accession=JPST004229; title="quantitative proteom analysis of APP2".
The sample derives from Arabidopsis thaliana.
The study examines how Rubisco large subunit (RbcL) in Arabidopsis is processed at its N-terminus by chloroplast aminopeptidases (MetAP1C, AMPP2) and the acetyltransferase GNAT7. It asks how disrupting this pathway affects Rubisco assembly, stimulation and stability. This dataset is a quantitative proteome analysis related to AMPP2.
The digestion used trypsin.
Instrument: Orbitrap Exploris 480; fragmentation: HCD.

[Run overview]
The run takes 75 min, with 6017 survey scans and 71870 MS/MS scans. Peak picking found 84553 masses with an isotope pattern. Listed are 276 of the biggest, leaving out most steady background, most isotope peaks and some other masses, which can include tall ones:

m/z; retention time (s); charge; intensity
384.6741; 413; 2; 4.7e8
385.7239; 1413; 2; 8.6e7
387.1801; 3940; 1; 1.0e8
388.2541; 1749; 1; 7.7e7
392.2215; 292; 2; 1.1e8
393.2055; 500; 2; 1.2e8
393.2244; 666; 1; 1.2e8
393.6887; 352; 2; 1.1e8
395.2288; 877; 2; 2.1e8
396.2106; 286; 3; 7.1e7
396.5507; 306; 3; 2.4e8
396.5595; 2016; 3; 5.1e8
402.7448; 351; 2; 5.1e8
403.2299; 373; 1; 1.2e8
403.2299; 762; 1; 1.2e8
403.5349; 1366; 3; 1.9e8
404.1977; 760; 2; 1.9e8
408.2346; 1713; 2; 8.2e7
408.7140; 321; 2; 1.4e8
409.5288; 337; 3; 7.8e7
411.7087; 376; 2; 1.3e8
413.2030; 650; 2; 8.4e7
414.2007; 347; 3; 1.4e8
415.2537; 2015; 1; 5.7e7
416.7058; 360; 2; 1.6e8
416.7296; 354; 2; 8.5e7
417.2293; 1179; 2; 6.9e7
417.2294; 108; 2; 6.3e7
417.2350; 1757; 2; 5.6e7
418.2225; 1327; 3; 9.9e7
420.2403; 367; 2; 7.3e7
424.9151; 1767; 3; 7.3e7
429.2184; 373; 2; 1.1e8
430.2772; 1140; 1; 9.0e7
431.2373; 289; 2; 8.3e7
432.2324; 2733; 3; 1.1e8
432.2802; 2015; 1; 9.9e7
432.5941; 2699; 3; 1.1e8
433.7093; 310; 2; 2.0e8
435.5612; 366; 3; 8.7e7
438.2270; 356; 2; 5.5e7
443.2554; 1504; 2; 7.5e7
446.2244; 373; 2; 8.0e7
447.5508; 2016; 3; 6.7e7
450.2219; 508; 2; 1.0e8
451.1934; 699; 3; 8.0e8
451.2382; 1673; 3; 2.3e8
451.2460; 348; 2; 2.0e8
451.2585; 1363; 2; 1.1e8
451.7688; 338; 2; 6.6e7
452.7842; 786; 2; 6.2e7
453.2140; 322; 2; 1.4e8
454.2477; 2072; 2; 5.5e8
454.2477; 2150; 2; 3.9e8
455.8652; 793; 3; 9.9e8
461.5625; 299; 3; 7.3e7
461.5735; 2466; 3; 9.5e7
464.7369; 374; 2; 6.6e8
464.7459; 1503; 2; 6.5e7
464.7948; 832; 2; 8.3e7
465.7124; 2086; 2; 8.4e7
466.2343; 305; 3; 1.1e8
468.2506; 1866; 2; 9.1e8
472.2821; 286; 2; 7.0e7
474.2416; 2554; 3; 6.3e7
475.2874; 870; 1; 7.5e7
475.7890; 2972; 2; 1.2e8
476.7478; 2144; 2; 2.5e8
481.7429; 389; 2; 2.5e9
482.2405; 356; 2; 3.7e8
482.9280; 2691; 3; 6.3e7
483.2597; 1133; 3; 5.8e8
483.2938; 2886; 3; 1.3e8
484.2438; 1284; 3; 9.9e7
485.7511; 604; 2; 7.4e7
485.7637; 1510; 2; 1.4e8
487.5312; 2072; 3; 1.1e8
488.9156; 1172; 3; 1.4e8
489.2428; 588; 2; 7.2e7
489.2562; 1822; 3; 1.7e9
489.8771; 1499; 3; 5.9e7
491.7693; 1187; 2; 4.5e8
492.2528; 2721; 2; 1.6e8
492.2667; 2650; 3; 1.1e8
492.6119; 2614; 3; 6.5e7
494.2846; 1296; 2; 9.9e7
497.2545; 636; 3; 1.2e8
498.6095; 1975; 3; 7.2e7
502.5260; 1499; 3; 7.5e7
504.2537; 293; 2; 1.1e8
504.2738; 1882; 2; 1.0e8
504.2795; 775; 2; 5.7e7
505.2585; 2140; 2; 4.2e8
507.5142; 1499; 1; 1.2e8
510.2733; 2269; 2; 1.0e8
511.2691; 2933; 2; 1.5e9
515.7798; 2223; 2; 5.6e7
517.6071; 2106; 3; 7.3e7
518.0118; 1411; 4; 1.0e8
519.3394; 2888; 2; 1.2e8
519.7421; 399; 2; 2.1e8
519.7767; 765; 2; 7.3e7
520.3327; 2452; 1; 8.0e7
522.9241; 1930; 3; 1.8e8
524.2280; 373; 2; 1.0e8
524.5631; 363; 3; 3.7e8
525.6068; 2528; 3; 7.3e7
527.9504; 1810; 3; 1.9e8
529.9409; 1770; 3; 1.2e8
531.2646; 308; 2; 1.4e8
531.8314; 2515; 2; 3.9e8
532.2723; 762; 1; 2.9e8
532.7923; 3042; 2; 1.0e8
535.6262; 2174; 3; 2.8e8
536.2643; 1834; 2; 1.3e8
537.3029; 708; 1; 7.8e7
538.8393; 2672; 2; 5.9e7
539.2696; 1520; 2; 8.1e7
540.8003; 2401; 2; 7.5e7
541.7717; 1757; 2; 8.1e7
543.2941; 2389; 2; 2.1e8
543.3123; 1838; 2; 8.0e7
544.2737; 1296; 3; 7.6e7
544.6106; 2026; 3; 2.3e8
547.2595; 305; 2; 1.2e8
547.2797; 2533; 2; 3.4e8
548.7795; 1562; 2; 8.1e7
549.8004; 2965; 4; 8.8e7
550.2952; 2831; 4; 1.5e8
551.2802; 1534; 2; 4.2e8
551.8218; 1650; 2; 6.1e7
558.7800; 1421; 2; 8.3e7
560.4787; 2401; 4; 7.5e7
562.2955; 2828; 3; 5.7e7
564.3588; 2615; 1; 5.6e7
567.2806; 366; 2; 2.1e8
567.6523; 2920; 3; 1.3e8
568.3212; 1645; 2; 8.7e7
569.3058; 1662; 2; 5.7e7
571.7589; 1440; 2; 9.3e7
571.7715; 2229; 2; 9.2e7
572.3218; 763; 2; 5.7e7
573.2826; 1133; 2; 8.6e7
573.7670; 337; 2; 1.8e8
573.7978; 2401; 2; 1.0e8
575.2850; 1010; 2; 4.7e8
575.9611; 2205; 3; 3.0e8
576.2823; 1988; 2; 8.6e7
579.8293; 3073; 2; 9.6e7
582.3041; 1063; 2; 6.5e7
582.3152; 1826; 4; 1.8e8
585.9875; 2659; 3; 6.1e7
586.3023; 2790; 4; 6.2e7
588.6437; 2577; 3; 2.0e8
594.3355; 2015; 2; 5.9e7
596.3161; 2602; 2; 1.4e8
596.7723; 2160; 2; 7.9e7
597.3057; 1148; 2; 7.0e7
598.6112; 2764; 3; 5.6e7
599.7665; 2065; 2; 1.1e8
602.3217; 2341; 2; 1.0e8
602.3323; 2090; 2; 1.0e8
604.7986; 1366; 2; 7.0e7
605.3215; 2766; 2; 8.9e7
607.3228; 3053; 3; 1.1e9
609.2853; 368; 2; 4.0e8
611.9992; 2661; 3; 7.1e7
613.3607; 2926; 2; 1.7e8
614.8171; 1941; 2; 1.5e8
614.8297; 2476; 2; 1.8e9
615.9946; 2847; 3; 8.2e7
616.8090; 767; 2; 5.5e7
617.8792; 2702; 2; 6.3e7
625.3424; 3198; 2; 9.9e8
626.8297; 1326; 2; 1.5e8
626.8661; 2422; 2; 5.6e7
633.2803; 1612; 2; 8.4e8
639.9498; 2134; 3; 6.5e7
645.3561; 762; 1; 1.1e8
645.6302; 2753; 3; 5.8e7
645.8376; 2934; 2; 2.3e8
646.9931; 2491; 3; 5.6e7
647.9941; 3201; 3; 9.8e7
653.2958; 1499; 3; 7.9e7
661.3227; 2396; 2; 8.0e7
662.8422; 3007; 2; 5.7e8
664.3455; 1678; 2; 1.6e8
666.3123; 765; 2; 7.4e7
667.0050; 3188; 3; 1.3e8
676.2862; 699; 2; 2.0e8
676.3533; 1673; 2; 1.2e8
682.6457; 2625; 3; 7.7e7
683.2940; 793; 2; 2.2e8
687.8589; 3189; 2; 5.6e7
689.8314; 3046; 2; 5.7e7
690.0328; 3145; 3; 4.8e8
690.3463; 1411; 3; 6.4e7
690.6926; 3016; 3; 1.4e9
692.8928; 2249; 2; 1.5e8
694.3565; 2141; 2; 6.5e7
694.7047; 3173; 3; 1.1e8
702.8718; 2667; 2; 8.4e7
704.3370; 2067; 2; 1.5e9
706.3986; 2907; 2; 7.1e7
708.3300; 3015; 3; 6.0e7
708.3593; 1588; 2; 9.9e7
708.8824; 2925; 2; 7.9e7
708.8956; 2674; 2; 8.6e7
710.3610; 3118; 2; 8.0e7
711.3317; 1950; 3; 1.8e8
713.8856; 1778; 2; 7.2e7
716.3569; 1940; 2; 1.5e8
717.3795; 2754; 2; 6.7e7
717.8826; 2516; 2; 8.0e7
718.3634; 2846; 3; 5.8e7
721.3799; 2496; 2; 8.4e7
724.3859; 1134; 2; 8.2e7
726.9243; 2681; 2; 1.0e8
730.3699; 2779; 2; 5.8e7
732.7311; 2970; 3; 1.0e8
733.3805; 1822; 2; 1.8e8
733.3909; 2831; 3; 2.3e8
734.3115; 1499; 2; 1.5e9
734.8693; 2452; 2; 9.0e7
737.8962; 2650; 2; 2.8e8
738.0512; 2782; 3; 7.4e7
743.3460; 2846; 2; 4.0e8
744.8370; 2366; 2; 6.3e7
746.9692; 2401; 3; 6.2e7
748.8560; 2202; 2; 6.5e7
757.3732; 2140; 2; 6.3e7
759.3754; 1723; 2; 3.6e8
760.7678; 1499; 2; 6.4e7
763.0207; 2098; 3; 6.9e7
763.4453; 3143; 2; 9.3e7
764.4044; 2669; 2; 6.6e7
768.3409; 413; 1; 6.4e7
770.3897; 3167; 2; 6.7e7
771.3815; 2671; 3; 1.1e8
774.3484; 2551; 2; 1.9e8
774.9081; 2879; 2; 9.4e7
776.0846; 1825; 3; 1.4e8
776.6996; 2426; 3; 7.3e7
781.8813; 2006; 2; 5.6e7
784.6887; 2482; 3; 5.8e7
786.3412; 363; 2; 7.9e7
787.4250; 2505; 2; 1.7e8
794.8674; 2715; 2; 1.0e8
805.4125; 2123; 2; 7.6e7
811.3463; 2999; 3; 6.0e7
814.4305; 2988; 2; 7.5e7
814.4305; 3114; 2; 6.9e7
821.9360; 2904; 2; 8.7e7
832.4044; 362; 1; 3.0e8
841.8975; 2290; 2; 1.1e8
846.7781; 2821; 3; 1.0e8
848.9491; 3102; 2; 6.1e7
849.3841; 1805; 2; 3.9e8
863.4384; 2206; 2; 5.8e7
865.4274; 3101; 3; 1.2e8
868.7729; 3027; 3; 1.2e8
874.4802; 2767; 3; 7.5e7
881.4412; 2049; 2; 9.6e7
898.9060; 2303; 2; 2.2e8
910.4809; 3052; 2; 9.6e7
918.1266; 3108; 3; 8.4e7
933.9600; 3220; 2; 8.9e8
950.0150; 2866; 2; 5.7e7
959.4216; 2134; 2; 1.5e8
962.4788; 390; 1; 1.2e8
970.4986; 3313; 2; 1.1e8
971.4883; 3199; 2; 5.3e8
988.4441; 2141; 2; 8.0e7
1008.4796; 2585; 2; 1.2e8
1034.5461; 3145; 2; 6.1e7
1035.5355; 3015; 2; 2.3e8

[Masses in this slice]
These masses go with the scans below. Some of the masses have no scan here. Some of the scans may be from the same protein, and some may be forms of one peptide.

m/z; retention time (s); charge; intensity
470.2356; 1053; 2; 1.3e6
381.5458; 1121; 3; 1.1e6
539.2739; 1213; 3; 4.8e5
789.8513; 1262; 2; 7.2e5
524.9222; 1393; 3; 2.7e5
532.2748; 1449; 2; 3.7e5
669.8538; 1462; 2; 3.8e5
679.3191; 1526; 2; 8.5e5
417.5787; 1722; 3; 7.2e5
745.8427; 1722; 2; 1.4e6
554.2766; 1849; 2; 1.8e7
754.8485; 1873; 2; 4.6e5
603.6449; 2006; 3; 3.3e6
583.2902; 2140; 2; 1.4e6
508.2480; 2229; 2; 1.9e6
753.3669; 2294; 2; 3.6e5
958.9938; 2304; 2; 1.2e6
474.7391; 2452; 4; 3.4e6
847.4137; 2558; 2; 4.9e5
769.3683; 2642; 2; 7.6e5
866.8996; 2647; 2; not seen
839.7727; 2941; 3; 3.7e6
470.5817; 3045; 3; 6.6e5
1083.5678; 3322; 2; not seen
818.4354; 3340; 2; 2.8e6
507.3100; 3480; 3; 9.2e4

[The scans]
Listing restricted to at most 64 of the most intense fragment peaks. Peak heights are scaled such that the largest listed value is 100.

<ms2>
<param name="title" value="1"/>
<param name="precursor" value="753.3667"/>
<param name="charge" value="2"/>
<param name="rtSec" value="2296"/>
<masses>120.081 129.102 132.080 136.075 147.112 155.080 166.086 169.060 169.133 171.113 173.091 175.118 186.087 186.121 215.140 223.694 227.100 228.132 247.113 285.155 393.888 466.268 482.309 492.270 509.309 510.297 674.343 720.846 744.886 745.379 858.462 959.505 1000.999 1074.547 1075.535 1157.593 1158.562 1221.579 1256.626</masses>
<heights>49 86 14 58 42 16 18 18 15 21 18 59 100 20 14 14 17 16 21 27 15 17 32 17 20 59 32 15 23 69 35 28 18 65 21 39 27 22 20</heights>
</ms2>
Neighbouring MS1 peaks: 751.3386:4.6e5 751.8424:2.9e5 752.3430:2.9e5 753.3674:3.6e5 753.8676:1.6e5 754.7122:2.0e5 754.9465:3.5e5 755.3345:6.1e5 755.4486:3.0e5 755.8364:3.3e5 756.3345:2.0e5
Candidate: GQVM[+15.9949]DTLAEIQER, secure
From: Syntaxin-132 (SYP132, Q8VZU2)
Labelled peaks:
mz,ion
169.060,b2-NH3
175.118,y1
186.087,b2
285.155,b3
674.343,y5
745.379,y6
858.462,y7
959.505,y8
1074.547,y9
1221.579,y10

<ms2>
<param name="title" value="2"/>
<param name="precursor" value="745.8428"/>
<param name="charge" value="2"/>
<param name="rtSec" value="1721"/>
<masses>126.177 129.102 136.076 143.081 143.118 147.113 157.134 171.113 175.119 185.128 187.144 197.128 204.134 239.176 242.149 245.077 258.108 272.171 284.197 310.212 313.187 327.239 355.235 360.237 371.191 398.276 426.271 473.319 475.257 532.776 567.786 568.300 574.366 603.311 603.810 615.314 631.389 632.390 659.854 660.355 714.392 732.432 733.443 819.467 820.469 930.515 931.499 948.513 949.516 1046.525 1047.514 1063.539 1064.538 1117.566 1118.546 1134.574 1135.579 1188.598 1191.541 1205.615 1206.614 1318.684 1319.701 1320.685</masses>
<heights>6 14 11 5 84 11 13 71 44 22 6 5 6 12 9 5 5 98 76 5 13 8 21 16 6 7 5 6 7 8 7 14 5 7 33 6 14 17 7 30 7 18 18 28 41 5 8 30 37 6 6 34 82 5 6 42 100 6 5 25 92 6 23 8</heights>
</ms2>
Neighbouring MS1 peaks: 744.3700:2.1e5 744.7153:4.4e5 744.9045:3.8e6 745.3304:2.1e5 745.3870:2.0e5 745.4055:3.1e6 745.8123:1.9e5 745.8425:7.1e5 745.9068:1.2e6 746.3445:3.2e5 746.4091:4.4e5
Candidate: AVESNEM[+15.9949]VDIDPR, secure
From: 26S proteasome non-ATPase regulatory subunit 1 homolog A (RPN2A, O48844)
Labelled peaks:
mz,ion
143.118,a2
171.113,b2
175.119,y1
272.171,y2
615.314,y5
714.392,y6
1191.541,y10

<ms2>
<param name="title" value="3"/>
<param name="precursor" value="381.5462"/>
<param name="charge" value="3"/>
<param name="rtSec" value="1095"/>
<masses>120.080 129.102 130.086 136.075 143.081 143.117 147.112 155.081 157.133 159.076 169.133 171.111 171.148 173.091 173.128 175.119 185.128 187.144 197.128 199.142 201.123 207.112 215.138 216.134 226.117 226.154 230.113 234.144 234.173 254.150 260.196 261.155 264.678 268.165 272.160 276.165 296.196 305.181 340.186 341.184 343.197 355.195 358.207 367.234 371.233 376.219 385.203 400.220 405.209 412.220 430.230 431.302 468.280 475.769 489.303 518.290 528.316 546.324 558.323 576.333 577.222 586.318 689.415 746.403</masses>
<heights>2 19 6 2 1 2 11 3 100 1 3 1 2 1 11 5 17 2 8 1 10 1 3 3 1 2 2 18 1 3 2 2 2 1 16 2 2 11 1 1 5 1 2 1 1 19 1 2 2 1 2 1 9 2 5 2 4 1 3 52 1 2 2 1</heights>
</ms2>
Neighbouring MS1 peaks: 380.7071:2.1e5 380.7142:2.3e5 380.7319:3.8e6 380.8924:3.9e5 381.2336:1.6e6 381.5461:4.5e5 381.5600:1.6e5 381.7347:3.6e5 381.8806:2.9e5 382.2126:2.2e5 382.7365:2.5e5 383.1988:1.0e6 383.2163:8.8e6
Candidate: KPEIM[+15.9949]PGLNK, probable
From: B12D protein (AXX17_At3g42170, A0A178V7L9)
Labelled peaks:
mz,ion
129.102,y1-H2O
130.086,y1-NH3
147.112,y1
216.134,y4^2
226.154,b2
261.155,y2
355.195,b3
385.203,b7^2
468.280,b4
528.316,y5
Probable second peptide in the scan: AISIAASK, charge 2, m/z 380.73; its peaks: b2 185.128, y2 234.144, b3 272.160, y3 305.181, y4 376.219, y5 489.303, y6 576.333, y7 689.415

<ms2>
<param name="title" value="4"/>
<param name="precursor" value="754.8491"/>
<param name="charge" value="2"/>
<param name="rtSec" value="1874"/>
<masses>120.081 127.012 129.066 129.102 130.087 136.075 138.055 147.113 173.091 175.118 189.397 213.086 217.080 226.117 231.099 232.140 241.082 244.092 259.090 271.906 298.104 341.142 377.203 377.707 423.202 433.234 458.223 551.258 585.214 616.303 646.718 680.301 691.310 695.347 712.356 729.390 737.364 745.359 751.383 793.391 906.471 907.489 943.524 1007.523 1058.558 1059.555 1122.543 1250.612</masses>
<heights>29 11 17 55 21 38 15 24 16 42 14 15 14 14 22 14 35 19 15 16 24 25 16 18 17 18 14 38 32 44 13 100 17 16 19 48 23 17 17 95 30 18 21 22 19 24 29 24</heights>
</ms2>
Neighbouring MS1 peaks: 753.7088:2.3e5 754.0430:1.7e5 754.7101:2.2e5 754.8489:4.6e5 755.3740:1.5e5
Candidate: EEGADTLIEQM[+15.9949]TR, secure
From: 26S proteasome non-ATPase regulatory subunit 1 homolog A (RPN2A, O48844) (or a close relative)
Labelled peaks:
mz,ion
129.066,int(GA)
175.118,y1
217.080,int(DT)
231.099,a2
241.082,b2-H2O
244.092,int(GAD)
259.090,b2
298.104,b3-H2O
423.202,y3
551.258,y4
585.214,b6-H2O
616.303,y5-CH4SO
680.301,y5
729.390,y6-CH4SO
793.391,y6
906.471,y7
943.524,y8-CH4SO
1007.523,y8
1122.543,y9
1250.612,y11

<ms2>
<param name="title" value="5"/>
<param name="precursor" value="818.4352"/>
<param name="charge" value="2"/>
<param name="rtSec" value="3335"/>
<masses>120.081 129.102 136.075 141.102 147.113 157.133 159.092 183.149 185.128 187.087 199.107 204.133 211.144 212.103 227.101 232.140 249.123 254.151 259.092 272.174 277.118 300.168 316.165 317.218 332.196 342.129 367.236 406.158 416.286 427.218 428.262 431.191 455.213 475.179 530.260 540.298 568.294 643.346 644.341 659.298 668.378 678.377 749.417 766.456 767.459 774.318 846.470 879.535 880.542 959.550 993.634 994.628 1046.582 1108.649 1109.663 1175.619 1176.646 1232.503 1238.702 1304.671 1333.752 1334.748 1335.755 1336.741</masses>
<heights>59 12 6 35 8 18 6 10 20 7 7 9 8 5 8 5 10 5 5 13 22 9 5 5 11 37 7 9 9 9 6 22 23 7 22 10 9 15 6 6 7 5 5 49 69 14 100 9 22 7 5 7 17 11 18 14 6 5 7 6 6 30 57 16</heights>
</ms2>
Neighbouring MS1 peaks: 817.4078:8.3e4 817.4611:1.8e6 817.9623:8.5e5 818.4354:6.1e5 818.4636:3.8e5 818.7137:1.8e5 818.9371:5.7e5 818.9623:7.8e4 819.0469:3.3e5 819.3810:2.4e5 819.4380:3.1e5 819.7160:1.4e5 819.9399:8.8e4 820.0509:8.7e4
Candidate: ALFEESIPAFDVLGK, secure
From: Glyoxylate/succinic semialdehyde reductase 1 (GLYR1, Q9LSV0)
Labelled peaks:
mz,ion
120.081,F immonium
129.102,y1-H2O
147.113,y1
157.133,a2
185.128,b2
204.133,y2
316.165,int(PAF)
317.218,y3
332.196,b3
406.158,int(FEE)
416.286,y4
427.218,int(ESIP)
431.191,int(PAFD)
530.260,int(PAFDV)
643.346,int(PAFDVL)
659.298,b6-H2O
678.377,y6
749.417,y7
846.470,y8
959.550,y9
1046.582,y10
1175.619,y11
1304.671,y12

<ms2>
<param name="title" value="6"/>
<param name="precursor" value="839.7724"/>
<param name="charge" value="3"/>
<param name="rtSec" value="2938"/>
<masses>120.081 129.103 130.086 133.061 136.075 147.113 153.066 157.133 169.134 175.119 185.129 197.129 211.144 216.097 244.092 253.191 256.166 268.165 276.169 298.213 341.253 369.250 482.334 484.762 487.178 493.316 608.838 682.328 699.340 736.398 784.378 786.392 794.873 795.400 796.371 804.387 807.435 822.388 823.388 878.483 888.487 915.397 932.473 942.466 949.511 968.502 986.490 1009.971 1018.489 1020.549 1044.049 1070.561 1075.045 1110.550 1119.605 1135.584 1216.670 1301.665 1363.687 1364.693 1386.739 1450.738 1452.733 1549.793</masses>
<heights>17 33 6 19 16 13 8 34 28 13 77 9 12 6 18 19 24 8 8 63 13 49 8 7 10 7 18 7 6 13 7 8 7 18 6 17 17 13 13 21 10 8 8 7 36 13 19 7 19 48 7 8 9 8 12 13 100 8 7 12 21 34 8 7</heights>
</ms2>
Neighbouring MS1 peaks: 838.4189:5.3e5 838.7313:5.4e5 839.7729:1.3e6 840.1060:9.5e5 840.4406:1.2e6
Candidate: LALALGDENAVSM[+15.9949]PVAAAANEAFKK, secure
From: Glyoxylate/succinic semialdehyde reductase 1 (GLYR1, Q9LSV0)
Labelled peaks:
mz,ion
120.081,F immonium
129.103,y1-H2O
130.086,y1-NH3
147.113,y1
157.133,a2
169.134,int(PV-CO)
185.129,b2
197.129,int(PV)
216.097,int(EN-CO)
244.092,int(EN)
256.166,int(ALA)
268.165,int(PVA)
276.169,int(FK)
298.213,b3
341.253,a4
369.250,b4
482.334,b5
493.316,y4
608.838,y12^2
736.398,y6
807.435,y7
878.483,y8
932.473,y18^2
949.511,y9
968.502,b10
986.490,y20-CH4SO^2
1009.971,y20-NH3^2
1018.489,y20^2
1020.549,y10
1075.045,y21^2
1110.550,y22^2
1119.605,y11
1216.670,y12
1363.687,y13
1386.739,y14-CH4SO
1450.738,y14
1549.793,y15

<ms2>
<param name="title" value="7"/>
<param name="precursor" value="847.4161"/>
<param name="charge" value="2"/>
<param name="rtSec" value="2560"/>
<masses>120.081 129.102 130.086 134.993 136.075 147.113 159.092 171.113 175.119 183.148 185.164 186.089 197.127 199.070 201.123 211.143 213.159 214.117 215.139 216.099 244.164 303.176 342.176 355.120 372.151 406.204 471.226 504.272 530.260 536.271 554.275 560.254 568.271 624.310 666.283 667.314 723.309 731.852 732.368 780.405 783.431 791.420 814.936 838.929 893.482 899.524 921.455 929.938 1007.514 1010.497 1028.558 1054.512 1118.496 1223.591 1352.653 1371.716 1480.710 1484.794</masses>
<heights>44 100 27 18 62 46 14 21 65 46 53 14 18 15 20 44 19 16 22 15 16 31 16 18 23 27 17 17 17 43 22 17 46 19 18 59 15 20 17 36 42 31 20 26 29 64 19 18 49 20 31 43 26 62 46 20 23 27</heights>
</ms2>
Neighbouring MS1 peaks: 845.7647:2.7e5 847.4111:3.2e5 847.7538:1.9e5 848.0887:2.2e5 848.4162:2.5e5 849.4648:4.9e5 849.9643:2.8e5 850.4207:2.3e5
Candidate: VNQESENLLNFGSSR, probable
From: hypothetical protein (AT9943_LOCUS11916, A0A7G2EPA3)
Labelled peaks:
mz,ion
120.081,F immonium
175.119,y1
214.117,b2
342.176,b3
372.151,int(NQE)
406.204,y4
471.226,b4
504.272,y9^2
667.314,y6
731.852,y13-H2O^2
780.405,y7
893.482,y8
1007.514,y9
1010.497,b9-NH3
1223.591,y11
1352.653,y12
1480.710,y13

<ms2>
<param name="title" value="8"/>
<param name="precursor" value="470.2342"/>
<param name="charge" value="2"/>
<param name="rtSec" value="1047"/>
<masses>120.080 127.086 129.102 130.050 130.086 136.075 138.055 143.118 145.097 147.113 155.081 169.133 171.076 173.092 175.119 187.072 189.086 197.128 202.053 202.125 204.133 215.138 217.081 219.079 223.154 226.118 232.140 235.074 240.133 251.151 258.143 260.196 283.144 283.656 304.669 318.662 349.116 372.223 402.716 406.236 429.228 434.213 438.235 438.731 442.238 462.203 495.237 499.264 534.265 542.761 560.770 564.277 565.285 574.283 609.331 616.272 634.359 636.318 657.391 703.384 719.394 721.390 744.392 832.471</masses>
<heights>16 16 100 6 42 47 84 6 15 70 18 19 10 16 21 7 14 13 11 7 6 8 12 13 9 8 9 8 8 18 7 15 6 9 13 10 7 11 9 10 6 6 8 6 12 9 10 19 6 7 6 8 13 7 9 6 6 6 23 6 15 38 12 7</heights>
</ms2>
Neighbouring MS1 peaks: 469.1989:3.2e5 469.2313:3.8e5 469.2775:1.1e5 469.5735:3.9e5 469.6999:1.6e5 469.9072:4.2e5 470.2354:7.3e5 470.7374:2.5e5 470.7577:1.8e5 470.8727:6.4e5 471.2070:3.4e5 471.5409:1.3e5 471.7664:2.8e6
Candidate: AM[+15.9949]SM[+15.9949]NLLK, probable
From: Glyoxylate/succinic semialdehyde reductase 1 (GLYR1, Q9LSV0)
Labelled peaks:
mz,ion
129.102,y1-H2O
130.086,y1-NH3
147.113,y1
155.081,b2-CH4SO
219.079,b2
260.196,y2
438.235,precursor-CH4SO^2
616.272,b6-CH4SO
634.359,y5
657.391,y6-CH4SO
703.384,y6-H2O
721.390,y6

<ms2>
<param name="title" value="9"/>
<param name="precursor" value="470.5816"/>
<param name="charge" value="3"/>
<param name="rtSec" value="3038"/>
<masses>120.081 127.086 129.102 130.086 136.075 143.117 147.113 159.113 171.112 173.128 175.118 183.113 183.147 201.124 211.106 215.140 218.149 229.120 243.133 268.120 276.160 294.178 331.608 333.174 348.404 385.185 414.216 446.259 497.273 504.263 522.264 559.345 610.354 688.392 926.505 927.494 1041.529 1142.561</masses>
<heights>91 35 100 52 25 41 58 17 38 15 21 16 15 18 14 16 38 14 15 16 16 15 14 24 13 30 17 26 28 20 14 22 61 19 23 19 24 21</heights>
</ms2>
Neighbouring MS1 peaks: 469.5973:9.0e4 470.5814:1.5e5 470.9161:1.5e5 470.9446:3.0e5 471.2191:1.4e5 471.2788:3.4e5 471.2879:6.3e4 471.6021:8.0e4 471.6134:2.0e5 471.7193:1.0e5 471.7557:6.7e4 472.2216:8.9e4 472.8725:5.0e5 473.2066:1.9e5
Candidate: IGPTDFFKDLEK, secure
From: Uncharacterized protein T8L23.23 (T8L23.23, Q9FVS7)
Labelled peaks:
mz,ion
120.081,F immonium
129.102,y1-H2O
130.086,y1-NH3
143.117,a2
147.113,y1
171.112,b2
276.160,y2
504.263,y4
926.505,y7
1041.529,y8
1142.561,y9
Probable second peptide in the scan: DGKPVLIELIDAK, charge 3, m/z 470.95; its peaks: y2 218.149, y3 333.174, y4 446.259, b5 497.273, y5 559.345, b6 610.354

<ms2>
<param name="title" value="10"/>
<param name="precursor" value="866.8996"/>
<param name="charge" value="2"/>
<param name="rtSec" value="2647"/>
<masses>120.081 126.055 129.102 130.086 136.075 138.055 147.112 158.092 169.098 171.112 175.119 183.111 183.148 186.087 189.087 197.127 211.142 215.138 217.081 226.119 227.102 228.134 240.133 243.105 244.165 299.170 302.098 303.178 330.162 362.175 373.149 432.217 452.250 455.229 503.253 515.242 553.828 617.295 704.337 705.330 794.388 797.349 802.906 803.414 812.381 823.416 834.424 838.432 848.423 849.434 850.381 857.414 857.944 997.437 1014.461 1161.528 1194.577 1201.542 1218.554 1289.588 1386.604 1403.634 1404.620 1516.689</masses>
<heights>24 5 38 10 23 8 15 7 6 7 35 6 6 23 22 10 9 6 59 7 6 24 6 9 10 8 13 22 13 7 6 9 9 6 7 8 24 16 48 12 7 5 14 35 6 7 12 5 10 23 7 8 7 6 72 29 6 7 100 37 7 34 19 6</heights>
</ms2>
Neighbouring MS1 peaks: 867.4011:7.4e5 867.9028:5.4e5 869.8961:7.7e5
Candidate: SEINAGFFYSNAEQR, secure
From: T-complex protein 1 subunit zeta 2 (CCT6B, Q8L7N0) (or a close relative)
Labelled peaks:
mz,ion
120.081,F immonium
136.075,Y immonium
158.092,y1-NH3
175.119,y1
186.087,int(NA)
189.087,a2
217.081,b2
228.134,int(IN)
299.170,int(INA)
303.178,y2
330.162,b3
432.217,y3
503.253,y4
515.242,b5
617.295,y5
704.337,y6
850.381,y7-NH3
997.437,y8-NH3
1014.461,y8
1161.528,y9
1201.542,y10-NH3
1218.554,y10
1289.588,y11
1386.604,y12-NH3
1403.634,y12
1516.689,y13

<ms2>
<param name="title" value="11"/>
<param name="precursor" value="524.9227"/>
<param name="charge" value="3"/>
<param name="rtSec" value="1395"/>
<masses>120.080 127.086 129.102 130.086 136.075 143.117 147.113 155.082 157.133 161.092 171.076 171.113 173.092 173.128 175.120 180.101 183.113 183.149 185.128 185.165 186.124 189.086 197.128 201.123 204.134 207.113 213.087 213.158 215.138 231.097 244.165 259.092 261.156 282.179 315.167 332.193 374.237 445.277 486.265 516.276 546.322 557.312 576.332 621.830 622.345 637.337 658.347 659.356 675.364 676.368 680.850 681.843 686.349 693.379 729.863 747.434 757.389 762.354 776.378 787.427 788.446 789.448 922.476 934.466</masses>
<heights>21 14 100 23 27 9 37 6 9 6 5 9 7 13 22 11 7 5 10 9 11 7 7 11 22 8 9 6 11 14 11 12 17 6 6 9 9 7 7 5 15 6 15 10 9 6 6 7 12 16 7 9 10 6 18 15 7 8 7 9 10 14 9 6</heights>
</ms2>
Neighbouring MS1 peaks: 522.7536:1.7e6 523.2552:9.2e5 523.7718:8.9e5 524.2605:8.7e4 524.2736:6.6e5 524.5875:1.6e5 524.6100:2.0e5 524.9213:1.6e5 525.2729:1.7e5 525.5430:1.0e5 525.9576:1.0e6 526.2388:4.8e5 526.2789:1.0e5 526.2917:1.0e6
Candidate: unassigned
Several fragments fit a peptide of similar m/z: EELETLQGK, charge 2, m/z 523.77; its peaks: y1 147.113, y2 204.134, b2 259.092, y3 332.193, y4 445.277, y5 546.322, y6 675.364, y7 788.446

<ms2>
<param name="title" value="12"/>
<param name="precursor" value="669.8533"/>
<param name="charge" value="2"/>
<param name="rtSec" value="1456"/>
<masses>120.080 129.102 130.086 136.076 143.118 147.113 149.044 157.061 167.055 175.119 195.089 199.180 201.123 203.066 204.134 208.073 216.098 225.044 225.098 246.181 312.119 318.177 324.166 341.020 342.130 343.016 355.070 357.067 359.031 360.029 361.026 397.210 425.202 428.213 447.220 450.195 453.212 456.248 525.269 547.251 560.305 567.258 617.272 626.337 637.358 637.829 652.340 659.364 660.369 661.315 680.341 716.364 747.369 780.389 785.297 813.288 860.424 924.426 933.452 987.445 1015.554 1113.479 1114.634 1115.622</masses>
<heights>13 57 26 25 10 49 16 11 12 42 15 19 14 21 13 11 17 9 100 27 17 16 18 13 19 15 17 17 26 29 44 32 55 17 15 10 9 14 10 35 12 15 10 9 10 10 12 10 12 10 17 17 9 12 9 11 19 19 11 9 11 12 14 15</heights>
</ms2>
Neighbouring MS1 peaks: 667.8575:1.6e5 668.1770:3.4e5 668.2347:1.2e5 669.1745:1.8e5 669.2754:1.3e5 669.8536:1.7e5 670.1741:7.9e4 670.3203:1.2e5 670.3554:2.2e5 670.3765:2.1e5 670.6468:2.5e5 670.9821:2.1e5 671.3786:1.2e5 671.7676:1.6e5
Candidate: SHVENIVIENGK, secure
From: Uncharacterized protein T8L23.23 (T8L23.23, Q9FVS7)
Labelled peaks:
mz,ion
129.102,y1-H2O
130.086,y1-NH3
147.113,y1
204.134,y2
225.098,b2
318.177,y3
324.166,b3
447.220,y4
453.212,b4
456.248,int(VENI)
560.305,y5
567.258,b5
626.337,y11^2
652.340,a6
659.364,y6
680.341,b6
1015.554,y9

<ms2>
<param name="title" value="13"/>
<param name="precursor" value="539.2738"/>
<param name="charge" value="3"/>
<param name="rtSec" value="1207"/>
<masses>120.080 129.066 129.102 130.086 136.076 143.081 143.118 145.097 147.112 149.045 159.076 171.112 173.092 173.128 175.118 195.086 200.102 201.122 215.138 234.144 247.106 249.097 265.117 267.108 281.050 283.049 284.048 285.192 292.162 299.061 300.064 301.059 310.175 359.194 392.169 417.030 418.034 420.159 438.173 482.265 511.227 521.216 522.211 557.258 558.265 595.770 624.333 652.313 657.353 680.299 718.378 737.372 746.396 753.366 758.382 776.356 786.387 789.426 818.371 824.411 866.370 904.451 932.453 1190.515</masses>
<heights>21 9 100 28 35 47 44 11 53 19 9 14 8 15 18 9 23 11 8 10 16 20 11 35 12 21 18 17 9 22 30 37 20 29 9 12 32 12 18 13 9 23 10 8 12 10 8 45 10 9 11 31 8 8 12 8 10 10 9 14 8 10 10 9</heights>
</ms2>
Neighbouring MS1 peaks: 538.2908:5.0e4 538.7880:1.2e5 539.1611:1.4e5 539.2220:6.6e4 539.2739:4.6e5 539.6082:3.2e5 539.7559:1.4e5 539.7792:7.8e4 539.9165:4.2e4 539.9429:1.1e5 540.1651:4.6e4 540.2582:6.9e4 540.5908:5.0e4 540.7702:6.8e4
Candidate: AAGILDNHAEGEKYK, secure
From: B12D protein (AXX17_At3g42170, A0A178V7L9)
Labelled peaks:
mz,ion
129.102,y1-H2O
130.086,y1-NH3
136.076,Y immonium
143.081,b2
147.112,y1
200.102,b3
292.162,y2-H2O
310.175,y2
438.173,int(DNHA)
595.770,y10^2
624.333,y5
652.313,y11^2
737.372,y13^2
753.366,y6
824.411,y7

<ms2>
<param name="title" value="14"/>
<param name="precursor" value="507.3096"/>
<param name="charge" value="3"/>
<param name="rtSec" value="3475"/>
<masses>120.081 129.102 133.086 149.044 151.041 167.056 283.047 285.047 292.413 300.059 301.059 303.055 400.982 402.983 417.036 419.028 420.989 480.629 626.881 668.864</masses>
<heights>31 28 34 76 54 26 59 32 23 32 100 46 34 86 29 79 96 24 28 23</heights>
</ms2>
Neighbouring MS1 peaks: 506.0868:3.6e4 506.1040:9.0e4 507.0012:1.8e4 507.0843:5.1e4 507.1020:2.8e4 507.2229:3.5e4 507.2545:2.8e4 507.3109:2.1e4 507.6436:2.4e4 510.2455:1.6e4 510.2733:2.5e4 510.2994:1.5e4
Candidate: none found

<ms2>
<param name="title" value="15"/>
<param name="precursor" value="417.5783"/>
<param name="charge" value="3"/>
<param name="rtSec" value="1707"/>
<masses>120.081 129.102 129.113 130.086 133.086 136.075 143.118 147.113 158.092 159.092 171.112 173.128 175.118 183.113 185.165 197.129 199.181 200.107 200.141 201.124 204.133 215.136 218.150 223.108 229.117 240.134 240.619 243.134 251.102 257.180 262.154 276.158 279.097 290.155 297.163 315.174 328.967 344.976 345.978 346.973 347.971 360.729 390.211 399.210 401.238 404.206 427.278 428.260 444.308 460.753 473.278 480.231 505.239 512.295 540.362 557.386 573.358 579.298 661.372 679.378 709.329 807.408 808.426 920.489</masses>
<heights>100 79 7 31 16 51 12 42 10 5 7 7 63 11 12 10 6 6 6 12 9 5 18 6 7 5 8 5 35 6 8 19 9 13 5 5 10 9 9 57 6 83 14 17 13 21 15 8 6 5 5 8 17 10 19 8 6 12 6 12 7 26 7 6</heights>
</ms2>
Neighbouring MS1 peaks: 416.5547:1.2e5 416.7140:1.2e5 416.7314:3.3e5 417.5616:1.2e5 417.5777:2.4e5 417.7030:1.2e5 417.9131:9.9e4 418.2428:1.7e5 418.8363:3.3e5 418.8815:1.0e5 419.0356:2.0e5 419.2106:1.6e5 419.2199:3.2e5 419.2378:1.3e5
Candidate: HRGEVVEILAK, secure
From: Cinnamoyl-CoA reductase 1 (CCR1, Q9S9N9) (or a close relative)
Labelled peaks:
mz,ion
129.102,y1-H2O
129.113,R immonium
130.086,y1-NH3
147.113,y1
200.141,y2-H2O
201.124,y2-NH3
218.150,y2
240.619,b4^2
276.158,b2-H2O
290.155,b5^2
404.206,b7^2
460.753,b8^2
480.231,b4
573.358,y5
579.298,b5
807.408,b7
920.489,b8

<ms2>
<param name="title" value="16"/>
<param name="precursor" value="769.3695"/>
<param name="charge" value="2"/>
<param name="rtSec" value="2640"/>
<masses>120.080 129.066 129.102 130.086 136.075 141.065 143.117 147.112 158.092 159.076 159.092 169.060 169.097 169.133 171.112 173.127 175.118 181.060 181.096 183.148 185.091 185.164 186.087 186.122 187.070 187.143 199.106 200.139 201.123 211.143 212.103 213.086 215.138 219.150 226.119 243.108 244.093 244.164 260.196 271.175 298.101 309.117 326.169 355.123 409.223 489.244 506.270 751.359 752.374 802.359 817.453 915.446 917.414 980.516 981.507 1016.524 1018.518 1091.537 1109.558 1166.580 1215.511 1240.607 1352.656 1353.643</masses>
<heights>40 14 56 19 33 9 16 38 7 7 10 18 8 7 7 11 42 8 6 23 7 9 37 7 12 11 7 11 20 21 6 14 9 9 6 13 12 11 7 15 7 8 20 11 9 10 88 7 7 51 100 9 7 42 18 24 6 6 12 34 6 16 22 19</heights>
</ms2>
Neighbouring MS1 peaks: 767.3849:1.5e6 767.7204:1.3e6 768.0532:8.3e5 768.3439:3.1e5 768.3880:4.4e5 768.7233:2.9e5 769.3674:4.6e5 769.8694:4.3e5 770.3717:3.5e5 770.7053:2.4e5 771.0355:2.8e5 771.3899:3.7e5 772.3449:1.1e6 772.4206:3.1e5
Candidate: GQGEGEYPTIPSFR, secure
From: Peroxynitrite isomerase Rv2717c (At1g79260, O64527)
Labelled peaks:
mz,ion
120.080,F immonium
136.075,Y immonium
158.092,a2
159.076,int(GE-CO)
169.060,b2-NH3
171.112,int(PT-CO)
175.118,y1
181.096,int(PT-H2O)
183.148,int(IP-CO)
185.091,int(PS)
186.087,b2
187.070,int(GE)
187.143,int(TI-CO)
199.106,int(PT)
211.143,int(IP)
215.138,int(TI)
243.108,b3
244.093,int(GEG)
355.123,b4-NH3
409.223,y3
489.244,y4-NH3
506.270,y4
817.453,y7
980.516,y8
1109.558,y9
1166.580,y10

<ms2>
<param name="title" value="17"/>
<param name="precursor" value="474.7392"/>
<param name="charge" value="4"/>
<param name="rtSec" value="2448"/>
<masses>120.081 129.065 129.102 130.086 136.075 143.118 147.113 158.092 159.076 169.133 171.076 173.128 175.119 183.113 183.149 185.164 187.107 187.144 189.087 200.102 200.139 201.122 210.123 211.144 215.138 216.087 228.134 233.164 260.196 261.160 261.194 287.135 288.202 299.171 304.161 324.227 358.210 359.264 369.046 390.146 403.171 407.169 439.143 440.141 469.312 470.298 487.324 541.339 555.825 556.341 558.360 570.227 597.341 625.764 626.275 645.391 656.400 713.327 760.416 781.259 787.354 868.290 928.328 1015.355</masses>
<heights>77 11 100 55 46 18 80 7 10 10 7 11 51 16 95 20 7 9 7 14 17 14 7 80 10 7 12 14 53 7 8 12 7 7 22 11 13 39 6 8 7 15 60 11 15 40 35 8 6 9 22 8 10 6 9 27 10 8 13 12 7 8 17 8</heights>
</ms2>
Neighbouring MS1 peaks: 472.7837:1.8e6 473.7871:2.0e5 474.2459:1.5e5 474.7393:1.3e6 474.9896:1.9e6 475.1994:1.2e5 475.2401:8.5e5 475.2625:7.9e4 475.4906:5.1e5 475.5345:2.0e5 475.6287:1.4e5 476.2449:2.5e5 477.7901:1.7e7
Candidate: no reliable match

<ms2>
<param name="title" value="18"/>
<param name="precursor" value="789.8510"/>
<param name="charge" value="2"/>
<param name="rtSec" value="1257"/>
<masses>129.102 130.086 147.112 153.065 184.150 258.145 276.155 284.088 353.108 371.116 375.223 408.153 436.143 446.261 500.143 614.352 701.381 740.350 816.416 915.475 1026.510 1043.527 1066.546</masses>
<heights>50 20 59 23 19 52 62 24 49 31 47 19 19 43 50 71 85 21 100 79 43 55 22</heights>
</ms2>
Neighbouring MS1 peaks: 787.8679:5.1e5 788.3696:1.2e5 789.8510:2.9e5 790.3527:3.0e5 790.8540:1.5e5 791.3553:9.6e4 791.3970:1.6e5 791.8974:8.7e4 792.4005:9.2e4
Candidate: EGDSM[+15.9949]QVDSPAAVEK, secure
From: 26S proteasome non-ATPase regulatory subunit 1 homolog A (RPN2A, O48844)
Labelled peaks:
mz,ion
129.102,y1-H2O
130.086,y1-NH3
147.112,y1
258.145,y2-H2O
276.155,y2
284.088,b3-H2O
371.116,b4-H2O
375.223,y3
446.261,y4
614.352,y6
701.381,y7
816.416,y8
915.475,y9
1026.510,y10-NH3
1043.527,y10

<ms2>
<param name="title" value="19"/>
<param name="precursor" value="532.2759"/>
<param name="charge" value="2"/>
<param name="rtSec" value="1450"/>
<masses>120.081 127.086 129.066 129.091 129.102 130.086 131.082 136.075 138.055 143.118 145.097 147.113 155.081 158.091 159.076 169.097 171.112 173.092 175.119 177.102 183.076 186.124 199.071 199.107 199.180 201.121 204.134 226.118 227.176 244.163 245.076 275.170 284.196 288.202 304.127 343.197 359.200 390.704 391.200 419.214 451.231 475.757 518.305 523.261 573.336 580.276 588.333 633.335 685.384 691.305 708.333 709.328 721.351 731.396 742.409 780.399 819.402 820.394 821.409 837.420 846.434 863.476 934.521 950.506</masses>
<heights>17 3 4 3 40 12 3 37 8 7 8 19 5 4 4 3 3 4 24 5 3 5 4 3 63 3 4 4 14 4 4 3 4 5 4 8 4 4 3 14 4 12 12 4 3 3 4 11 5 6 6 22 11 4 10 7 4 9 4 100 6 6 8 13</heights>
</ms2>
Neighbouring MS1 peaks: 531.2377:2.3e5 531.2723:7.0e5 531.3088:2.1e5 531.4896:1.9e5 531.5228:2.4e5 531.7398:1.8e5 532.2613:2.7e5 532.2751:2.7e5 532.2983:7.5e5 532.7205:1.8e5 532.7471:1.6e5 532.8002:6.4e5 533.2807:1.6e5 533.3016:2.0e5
Candidate: GTYGPAIEAGK, secure
From: Uncharacterized protein T8L23.23 (T8L23.23, Q9FVS7)
Labelled peaks:
mz,ion
129.102,y1-H2O
130.086,y1-NH3
131.082,a2
136.075,Y immonium
147.113,y1
159.076,b2
186.124,y2-H2O
204.134,y2
275.170,y3
304.127,b3-H2O
343.197,y7^2
588.333,y6
685.384,y7
742.409,y8

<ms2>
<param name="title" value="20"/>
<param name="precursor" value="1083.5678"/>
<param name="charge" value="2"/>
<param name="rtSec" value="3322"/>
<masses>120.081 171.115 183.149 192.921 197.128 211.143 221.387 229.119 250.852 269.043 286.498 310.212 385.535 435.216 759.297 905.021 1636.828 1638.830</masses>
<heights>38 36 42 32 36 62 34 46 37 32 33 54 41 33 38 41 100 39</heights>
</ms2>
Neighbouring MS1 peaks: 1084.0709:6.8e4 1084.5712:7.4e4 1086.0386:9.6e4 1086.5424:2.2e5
Candidate: none found

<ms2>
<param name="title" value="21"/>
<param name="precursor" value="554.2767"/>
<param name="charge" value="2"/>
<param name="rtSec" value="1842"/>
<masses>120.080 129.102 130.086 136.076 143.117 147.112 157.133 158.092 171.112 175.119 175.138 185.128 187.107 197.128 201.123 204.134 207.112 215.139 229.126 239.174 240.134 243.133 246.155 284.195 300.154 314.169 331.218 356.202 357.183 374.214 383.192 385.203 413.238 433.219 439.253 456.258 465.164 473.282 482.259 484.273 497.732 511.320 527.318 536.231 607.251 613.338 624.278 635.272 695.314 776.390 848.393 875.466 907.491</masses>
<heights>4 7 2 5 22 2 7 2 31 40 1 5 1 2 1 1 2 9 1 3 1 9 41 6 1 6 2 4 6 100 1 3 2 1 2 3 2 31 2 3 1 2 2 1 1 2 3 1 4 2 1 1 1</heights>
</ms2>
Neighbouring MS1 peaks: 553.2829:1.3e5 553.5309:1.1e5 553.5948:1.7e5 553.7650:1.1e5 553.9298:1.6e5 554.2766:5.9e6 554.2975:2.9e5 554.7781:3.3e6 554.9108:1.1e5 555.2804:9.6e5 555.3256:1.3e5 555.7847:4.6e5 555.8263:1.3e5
Candidate: LGELPEYMR, outside chance
From: 1,8-cineole synthase 1, chloroplastic (TPS27, P0DI76), if the peptide is right
Labelled peaks:
mz,ion
136.076,Y immonium
143.117,a2
158.092,y1-NH3
171.112,b2
175.119,y1
300.154,b3
413.238,b4
497.732,y8^2
695.314,y5

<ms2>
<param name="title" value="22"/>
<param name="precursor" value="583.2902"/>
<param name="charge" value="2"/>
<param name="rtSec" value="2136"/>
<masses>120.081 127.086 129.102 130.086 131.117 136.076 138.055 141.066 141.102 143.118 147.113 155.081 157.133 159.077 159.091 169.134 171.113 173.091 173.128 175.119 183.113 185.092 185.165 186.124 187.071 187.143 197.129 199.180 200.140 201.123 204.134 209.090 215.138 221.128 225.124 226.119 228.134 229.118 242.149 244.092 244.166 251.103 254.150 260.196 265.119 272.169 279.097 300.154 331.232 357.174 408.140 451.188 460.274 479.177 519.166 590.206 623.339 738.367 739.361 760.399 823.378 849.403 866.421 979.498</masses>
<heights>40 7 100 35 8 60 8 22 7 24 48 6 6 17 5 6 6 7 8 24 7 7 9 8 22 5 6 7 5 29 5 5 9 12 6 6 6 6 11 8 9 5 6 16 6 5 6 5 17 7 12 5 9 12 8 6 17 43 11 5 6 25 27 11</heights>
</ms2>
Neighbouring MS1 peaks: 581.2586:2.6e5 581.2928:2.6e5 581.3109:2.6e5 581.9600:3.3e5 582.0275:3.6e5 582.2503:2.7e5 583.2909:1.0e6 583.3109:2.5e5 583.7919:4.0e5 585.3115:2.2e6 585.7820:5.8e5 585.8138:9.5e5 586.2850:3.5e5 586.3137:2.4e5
Candidate: ADLQDYEALK, secure
From: Cinnamoyl-CoA reductase 1 (CCR1, Q9S9N9)
Labelled peaks:
mz,ion
129.102,y1-H2O
130.086,y1-NH3
136.076,Y immonium
147.113,y1
159.077,a2
187.071,b2
260.196,y2
300.154,b3
331.232,y3
357.174,int(DLQ)
408.140,int(DYE)
460.274,y4
479.177,int(DYEA)
623.339,y5
738.367,y6
849.403,y7-NH3
866.421,y7
979.498,y8

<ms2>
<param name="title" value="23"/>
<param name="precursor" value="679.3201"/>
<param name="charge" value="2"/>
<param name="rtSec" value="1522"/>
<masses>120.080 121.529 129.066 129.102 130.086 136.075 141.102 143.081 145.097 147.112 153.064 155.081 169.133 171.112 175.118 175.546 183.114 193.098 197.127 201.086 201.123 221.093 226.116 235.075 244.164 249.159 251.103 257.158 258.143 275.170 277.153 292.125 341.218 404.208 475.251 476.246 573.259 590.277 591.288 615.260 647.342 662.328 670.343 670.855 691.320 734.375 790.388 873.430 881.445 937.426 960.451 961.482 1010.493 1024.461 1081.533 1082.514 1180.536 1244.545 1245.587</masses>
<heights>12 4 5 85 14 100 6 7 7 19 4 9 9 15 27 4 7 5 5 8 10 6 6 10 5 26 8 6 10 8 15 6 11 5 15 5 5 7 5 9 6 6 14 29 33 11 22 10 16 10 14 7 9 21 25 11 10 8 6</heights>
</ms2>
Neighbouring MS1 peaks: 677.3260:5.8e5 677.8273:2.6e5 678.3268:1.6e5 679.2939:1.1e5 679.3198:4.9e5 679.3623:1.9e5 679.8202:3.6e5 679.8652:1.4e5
Candidate: IGYSM[+15.9949]VTDAEQK, secure
From: Cysteine synthase, mitochondrial (OASC, Q43725)
Labelled peaks:
mz,ion
129.102,y1-H2O
130.086,y1-NH3
136.075,Y immonium
147.112,y1
171.112,b2
257.158,y2-H2O
258.143,y2-NH3
275.170,y2
404.208,y3
475.251,y4
573.259,y5-NH3
590.277,y5
691.320,y6
790.388,y7
873.430,y8-CH4SO
937.426,y8
1024.461,y9
1180.536,y11-CH4SO
1244.545,y11

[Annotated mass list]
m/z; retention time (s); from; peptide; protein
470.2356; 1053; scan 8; AM[+15.9949]SM[+15.9949]NLLK; GLYR1
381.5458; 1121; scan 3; KPEIM[+15.9949]PGLNK; B12D protein (A0A178V7L9)
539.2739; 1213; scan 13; AAGILDNHAEGEKYK; B12D protein (A0A178V7L9)
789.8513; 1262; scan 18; EGDSM[+15.9949]QVDSPAAVEK; RPN2A
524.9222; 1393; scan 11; not assigned; -
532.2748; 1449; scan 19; GTYGPAIEAGK; T8L23.23
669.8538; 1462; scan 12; SHVENIVIENGK; T8L23.23
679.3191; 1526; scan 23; IGYSM[+15.9949]VTDAEQK; OASC
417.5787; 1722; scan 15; HRGEVVEILAK; CCR1 (or a close relative)
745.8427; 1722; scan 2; AVESNEM[+15.9949]VDIDPR; RPN2A
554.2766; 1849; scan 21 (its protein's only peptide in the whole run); LGELPEYMR (only a guess); TPS27, if the peptide is right (rests on one peptide)
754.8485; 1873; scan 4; EEGADTLIEQM[+15.9949]TR; RPN2A (or a close relative)
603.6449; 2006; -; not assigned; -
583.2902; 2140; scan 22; ADLQDYEALK; CCR1
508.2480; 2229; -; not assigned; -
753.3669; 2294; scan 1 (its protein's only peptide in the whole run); GQVM[+15.9949]DTLAEIQER; SYP132 (rests on one peptide)
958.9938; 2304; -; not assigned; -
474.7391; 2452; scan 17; not assigned; -
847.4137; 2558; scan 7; VNQESENLLNFGSSR; hypothetical protein (A0A7G2EPA3)
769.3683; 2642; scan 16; GQGEGEYPTIPSFR; At1g79260
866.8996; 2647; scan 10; SEINAGFFYSNAEQR; CCT6B (or a close relative)
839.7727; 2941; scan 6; LALALGDENAVSM[+15.9949]PVAAAANEAFKK; GLYR1
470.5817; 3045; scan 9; IGPTDFFKDLEK; T8L23.23
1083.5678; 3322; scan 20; not assigned; -
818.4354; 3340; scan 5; ALFEESIPAFDVLGK; GLYR1
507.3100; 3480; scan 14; not assigned; -

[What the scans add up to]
- Scans 2, 4 and 18: 3 peptides of 26S proteasome non-ATPase regulatory subunit 1 homolog A (RPN2A, O48844). These scans cover residues 121-133, 570-582 and 888-902 of its 1004 residues. 1 of the peptides could also come from a close relative.
- Scans 3 and 13: 2 peptides of B12D protein (AXX17_At3g42170, A0A178V7L9). These scans cover residues 85-99 and 111-120 of its 127 residues.
- Scans 5, 6 and 8: 3 peptides of Glyoxylate/succinic semialdehyde reductase 1 (GLYR1, Q9LSV0). These scans cover residues 14-21, 141-155 and 242-266 of its 289 residues.
- Scans 9, 12 and 19: 3 peptides of Uncharacterized protein T8L23.23 (T8L23.23, Q9FVS7). These scans cover residues 153-164, 321-332 and 513-523 of its 578 residues.
- Scans 15 and 22: 2 peptides of Cinnamoyl-CoA reductase 1 (CCR1, Q9S9N9). These scans cover residues 67-76 and 256-266 of its 344 residues. 1 of the peptides could also come from a close relative.